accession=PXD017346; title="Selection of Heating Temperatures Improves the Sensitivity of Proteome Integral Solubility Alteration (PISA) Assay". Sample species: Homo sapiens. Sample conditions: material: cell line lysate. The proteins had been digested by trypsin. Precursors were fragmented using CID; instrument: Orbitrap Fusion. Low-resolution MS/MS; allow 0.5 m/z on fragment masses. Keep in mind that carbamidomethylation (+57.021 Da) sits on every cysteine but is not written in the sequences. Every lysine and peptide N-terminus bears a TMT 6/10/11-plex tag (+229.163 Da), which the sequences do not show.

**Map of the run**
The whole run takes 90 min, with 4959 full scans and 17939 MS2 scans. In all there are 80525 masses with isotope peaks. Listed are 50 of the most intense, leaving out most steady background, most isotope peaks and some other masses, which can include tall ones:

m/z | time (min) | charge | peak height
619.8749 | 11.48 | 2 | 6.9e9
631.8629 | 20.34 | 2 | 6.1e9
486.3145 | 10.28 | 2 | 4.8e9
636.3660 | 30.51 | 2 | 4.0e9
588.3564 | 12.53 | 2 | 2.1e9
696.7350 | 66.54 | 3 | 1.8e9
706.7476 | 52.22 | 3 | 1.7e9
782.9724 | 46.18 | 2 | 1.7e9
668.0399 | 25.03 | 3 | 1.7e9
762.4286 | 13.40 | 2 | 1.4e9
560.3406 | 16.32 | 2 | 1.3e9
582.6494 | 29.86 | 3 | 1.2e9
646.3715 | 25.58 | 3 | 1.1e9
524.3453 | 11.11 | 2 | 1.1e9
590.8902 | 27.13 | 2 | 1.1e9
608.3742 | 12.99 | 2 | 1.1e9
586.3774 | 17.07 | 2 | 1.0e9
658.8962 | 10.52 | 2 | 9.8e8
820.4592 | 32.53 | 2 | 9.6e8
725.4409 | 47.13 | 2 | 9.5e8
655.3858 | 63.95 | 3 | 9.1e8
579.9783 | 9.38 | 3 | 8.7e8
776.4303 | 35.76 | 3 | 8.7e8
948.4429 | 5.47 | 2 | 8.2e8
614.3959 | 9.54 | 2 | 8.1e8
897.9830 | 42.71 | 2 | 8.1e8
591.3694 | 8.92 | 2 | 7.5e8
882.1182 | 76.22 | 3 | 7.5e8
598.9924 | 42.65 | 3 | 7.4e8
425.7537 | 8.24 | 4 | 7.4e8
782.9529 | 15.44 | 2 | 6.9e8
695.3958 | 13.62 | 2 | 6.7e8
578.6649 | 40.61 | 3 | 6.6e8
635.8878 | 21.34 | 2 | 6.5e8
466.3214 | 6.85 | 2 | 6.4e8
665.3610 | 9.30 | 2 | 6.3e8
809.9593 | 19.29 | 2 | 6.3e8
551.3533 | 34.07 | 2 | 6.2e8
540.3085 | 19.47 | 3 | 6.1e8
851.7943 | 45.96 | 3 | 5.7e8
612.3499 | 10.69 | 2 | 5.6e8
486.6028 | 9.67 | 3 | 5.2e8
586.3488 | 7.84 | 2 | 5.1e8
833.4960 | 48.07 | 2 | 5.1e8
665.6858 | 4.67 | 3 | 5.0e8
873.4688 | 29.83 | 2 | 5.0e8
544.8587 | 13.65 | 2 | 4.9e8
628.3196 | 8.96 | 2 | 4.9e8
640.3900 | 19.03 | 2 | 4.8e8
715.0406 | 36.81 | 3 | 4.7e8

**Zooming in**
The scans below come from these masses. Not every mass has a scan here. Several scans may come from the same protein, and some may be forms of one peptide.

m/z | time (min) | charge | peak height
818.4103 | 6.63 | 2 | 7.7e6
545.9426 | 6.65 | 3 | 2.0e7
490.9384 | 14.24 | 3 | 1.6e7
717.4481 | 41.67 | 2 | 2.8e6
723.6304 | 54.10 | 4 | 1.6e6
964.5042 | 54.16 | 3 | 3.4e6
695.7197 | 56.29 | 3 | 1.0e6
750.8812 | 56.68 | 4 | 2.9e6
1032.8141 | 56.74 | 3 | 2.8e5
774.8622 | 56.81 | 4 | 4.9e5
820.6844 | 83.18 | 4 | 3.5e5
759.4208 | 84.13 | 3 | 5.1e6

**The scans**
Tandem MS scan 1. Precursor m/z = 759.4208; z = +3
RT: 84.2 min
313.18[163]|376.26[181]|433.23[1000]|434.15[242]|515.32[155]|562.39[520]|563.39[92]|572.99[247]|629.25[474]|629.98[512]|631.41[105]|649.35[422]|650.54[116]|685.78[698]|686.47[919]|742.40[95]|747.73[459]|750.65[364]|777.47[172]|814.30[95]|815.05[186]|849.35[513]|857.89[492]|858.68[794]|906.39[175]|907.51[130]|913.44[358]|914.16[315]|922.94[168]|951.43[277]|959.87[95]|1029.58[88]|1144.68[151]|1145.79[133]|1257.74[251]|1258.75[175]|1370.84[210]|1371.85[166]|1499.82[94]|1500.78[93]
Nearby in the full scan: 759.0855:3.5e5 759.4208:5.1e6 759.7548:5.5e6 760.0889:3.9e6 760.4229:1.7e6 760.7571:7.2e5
Candidate peptides:
* AIIEEMLDLLEQSEGK (very high)
Peak assignments:
376.26,y1
433.23,y2
434.15,y2 isotope
515.32,b7++
562.39,y3
563.39,y3 isotope
572.99,b8++
629.25,b9++
631.41,y4-H2O
649.35,y4
650.54,y4 isotope
685.78,b10++
750.65,b11++
777.47,y5
814.30,b12++
857.89,b13++
906.39,y6
907.51,y6 isotope
913.44,b14-H2O++
922.94,b14++ or y14-H2O++
951.43,b15++
1029.58,b7
1144.68,b8
1145.79,b8 isotope
1257.74,b9
1258.75,b9 isotope
1370.84,b10
1371.85,b10 isotope
1499.82,b11
1500.78,b11 isotope

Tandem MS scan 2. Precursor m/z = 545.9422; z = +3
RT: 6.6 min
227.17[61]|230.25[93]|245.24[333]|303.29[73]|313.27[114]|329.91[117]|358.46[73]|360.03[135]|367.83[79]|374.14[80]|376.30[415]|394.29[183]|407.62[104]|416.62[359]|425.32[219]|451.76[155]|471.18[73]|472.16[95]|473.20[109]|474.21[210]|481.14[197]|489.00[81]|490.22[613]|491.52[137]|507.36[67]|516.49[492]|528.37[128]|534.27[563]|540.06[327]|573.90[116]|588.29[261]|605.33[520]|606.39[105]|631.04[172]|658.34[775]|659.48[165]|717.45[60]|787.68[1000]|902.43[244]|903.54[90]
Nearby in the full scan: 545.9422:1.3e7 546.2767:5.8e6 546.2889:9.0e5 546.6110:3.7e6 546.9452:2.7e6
Candidate peptides:
* DEALEDEDNK (very high)
Peak assignments:
303.29,y3++
329.91,b4++
367.83,y4++
376.30,y1
394.29,b5++
425.32,y5++
451.76,b6++
473.20,y2-NH3
474.21,b2
490.22,y2
507.36,b7-H2O++
516.49,b7++
540.06,prec-H2O+++
573.90,b8++
588.29,y3-NH3
605.33,y3
606.39,y3 isotope
631.04,b9++
658.34,b4
659.48,b4 isotope
717.45,y4-NH3
902.43,b6
903.54,b6 isotope

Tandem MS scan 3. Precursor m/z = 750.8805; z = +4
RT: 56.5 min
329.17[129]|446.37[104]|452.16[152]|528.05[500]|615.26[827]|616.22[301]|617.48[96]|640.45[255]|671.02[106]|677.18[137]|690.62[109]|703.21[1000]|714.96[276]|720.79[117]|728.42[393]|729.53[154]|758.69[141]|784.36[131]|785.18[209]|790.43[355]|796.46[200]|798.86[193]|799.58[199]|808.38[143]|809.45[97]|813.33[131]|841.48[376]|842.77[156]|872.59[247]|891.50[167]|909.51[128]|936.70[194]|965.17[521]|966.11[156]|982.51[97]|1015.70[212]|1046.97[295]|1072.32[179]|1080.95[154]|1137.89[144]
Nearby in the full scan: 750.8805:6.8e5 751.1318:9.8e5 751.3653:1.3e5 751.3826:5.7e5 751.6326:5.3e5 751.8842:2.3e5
Candidate peptides:
* VPVDPATYGQFYGGDSYIILYNYR (very high)
Peak assignments:
329.17,b1
452.16,y3
615.26,y4
616.22,y4 isotope
640.45,b4
728.42,y5
729.53,y5 isotope
784.36,b12++
798.86,y13++
808.38,b6
813.33,b13++
841.48,y6
872.59,y14++
891.50,b7-H2O
909.51,b7
936.70,y15++
965.17,y16++
1046.97,y17++
1080.95,b18++

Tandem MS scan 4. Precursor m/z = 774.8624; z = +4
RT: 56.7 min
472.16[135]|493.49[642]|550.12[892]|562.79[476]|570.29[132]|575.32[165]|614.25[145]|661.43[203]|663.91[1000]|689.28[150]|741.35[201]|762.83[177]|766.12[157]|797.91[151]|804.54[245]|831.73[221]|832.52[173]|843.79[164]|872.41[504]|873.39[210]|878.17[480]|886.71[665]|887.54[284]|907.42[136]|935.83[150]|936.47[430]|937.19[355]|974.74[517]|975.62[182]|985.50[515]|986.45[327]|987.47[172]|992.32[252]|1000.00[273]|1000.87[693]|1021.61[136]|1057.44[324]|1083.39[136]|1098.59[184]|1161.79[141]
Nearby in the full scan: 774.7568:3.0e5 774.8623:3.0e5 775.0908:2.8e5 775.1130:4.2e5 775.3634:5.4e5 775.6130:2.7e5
Candidate peptides:
* IEPGDMLLQVNDMNFENMSNDDAVR (high)
Peak assignments:
472.16,b2
575.32,y5
689.28,y6
741.35,b5
762.83,y13-H2O++
843.79,b13++
872.41,b6
873.39,b6 isotope
886.71,y15++
907.42,y8
935.83,y16++
985.50,b7
986.45,b7 isotope
1000.00,y17++
1021.61,y9
1098.59,b8

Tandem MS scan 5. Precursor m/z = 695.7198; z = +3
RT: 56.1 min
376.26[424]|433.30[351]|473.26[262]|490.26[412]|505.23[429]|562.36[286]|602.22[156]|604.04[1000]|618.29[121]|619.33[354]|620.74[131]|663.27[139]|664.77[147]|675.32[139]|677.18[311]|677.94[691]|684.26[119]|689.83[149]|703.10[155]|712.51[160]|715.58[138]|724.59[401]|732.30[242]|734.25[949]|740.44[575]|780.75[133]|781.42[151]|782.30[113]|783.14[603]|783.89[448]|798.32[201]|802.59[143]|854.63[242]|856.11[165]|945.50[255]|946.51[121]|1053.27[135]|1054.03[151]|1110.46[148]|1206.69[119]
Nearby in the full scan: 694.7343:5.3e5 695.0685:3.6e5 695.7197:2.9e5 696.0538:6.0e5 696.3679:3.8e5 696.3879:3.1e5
Candidate peptides:
* QDPYLVNFFLENK (very high)
Peak assignments:
376.26,y1
473.26,b2 or b6++
490.26,y2
602.22,y3-NH3
604.04,b8++
619.33,y3
620.74,y8++
677.18,y9++ or b9++
689.83,prec-H2O+++
732.30,y4
734.25,b10++
945.50,b6
946.51,b6 isotope
1206.69,b8

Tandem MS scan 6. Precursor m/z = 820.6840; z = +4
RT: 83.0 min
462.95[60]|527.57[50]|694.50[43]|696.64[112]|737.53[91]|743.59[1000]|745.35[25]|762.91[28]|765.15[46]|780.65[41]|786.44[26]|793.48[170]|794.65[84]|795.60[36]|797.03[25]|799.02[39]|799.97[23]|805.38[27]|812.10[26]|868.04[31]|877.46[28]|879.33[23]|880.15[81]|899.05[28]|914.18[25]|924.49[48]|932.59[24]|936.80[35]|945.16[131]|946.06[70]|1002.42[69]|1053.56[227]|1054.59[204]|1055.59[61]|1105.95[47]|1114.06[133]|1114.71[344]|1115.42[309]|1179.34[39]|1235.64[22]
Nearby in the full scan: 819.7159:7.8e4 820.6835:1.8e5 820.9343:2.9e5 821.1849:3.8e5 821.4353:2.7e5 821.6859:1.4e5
Candidate peptides:
* FFIGVMEPQLMQTSEMGILTSTALLHR (high)
Peak assignments:
694.50,b4
696.64,b10++
737.53,y20-NH3+++ or y20-H2O+++
765.15,y14++
793.48,b5
794.65,b5 isotope
924.49,b6
945.16,y17++
1053.56,b7
1114.06,y20++

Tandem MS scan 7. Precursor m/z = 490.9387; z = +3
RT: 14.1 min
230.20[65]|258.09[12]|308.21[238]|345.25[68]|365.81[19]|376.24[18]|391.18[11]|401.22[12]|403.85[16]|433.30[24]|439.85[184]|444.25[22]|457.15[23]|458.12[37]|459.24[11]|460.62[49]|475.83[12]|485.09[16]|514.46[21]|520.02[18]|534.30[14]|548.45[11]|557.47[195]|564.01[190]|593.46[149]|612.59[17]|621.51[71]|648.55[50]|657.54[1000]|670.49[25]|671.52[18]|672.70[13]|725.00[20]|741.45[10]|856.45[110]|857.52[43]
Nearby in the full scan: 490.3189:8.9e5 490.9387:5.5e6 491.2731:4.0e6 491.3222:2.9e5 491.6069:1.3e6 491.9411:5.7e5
Candidate peptides:
* DVIIADCGK and a sodium ion in place of a proton (+21.982 Da), position not fixed by the fragments (high)
Peak assignments:
345.25,b1
433.30,y2
439.85,b6++
444.25,b2
458.12,y6++
514.46,y7++
557.47,b3
564.01,y8++
593.46,y3
670.49,b4

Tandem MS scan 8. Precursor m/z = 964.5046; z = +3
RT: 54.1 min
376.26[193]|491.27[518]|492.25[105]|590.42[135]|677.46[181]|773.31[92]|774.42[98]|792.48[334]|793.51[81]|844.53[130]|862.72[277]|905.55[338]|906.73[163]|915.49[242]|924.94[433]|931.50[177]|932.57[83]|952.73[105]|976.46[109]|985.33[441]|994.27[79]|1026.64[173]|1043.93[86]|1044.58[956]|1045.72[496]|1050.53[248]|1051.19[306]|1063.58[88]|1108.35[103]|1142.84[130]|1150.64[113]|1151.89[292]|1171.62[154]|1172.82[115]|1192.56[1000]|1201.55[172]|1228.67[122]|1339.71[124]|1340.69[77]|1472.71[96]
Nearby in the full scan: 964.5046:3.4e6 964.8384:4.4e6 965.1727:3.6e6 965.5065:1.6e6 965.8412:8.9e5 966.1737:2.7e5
Candidate peptides:
* VEEGEASLPSPAMTLSSAIDSVDK (very high)
Peak assignments:
376.26,y1
491.27,y2
492.25,y2 isotope
590.42,y3
677.46,y4
773.31,b5
774.42,y5-H2O
792.48,y5
793.51,y5 isotope
844.53,b6
862.72,b15-H2O++
905.55,y6
906.73,y6 isotope
924.94,y16++
931.50,b7
932.57,b7 isotope
976.46,y7
985.33,b18-H2O++
994.27,b18++
1026.64,b8-H2O
1044.58,b8
1045.72,b8 isotope
1050.53,b19++
1063.58,y8
1108.35,b20++
1142.84,b21-H2O++
1150.64,y9
1151.89,b21++
1201.55,b22++
1228.67,b10

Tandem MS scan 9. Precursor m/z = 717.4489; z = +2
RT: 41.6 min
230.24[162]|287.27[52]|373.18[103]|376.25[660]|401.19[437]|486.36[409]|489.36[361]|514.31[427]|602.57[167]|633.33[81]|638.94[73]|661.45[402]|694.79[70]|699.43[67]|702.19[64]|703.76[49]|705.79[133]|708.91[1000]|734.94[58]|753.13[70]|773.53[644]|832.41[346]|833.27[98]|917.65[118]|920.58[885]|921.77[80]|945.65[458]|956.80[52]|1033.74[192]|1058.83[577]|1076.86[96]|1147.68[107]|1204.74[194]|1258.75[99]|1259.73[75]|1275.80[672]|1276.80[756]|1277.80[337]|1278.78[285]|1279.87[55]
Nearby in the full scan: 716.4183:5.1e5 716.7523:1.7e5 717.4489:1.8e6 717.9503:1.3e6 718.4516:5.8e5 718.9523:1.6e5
Candidate peptides:
* GNIFGNLLK (very high)
Peak assignments:
287.27,b1
373.18,a2
376.25,y1
401.19,b2
486.36,a3
489.36,y2
514.31,b3
602.57,y3
633.33,a4
661.45,b4
699.43,y4-NH3
708.91,prec-H2O++
773.53,y5
832.41,b6
833.27,b6 isotope
920.58,y6
921.77,y6 isotope
945.65,b7
1033.74,y7
1147.68,y8

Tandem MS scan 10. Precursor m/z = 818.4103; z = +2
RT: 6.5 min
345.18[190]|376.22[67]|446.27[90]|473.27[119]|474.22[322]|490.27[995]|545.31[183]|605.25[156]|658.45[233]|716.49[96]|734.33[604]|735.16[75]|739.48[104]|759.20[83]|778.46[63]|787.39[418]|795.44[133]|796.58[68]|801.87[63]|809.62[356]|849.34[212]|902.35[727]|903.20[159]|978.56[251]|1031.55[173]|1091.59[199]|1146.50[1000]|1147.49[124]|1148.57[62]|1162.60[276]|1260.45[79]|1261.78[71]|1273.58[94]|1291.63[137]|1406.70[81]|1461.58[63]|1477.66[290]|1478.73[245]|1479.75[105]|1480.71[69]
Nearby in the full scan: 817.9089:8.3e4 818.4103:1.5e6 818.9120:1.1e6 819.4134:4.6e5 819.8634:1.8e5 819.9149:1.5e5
Same neutral mass as scan 2, in a different charge state and at about the same time. Shared peaks include that scan's b2, b4, b6, y1, y2 and y3.
Candidate peptides:
* DEALEDEDNK (very high)
Peak assignments:
345.18,b1
376.22,y1
446.27,a2
473.27,y2-NH3
474.22,b2
490.27,y2
545.31,b3
605.25,y3
658.45,b4
734.33,y4
735.16,y4 isotope
787.39,b5
809.62,prec-H2O++
849.34,y5
902.35,b6
903.20,b6 isotope
978.56,y6
1031.55,b7
1091.59,y7
1146.50,b8
1147.49,b8 isotope
1162.60,y8
1260.45,b9
1273.58,y9-H2O
1291.63,y9

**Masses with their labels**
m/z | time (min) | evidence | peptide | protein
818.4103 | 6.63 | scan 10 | DEALEDEDNK | EIF2S2
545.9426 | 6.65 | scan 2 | DEALEDEDNK | EIF2S2
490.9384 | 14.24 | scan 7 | DVIIADCGK with a sodium ion in place of a proton (+21.982 Da); the site is not settled | PPIB
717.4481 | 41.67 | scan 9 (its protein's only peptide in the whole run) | GNIFGNLLK | ARF3 (rests on one peptide)
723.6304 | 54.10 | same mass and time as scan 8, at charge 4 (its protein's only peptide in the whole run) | VEEGEASLPSPAMTLSSAIDSVDK | KIAA1191 (rests on one peptide)
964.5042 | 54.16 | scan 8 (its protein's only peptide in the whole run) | VEEGEASLPSPAMTLSSAIDSVDK | KIAA1191 (rests on one peptide)
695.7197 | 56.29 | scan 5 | QDPYLVNFFLENK | FHIP2A
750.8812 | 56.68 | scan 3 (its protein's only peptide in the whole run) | VPVDPATYGQFYGGDSYIILYNYR | GSN (rests on one peptide)
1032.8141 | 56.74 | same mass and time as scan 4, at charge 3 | IEPGDMLLQVNDMNFENMSNDDAVR | DVL2
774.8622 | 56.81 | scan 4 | IEPGDMLLQVNDMNFENMSNDDAVR | DVL2
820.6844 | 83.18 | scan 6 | FFIGVMEPQLMQTSEMGILTSTALLHR | FHIP2A
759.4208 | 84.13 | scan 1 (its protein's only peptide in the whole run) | AIIEEMLDLLEQSEGK | PGPEP1 (rests on one peptide)

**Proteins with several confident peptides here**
- Scans 5 and 6: 2 peptides of FHF complex subunit HOOK interacting protein 2A (FHIP2A, Q5W0V3). These scans cover residues 164-176 and 390-416 of its 765 residues.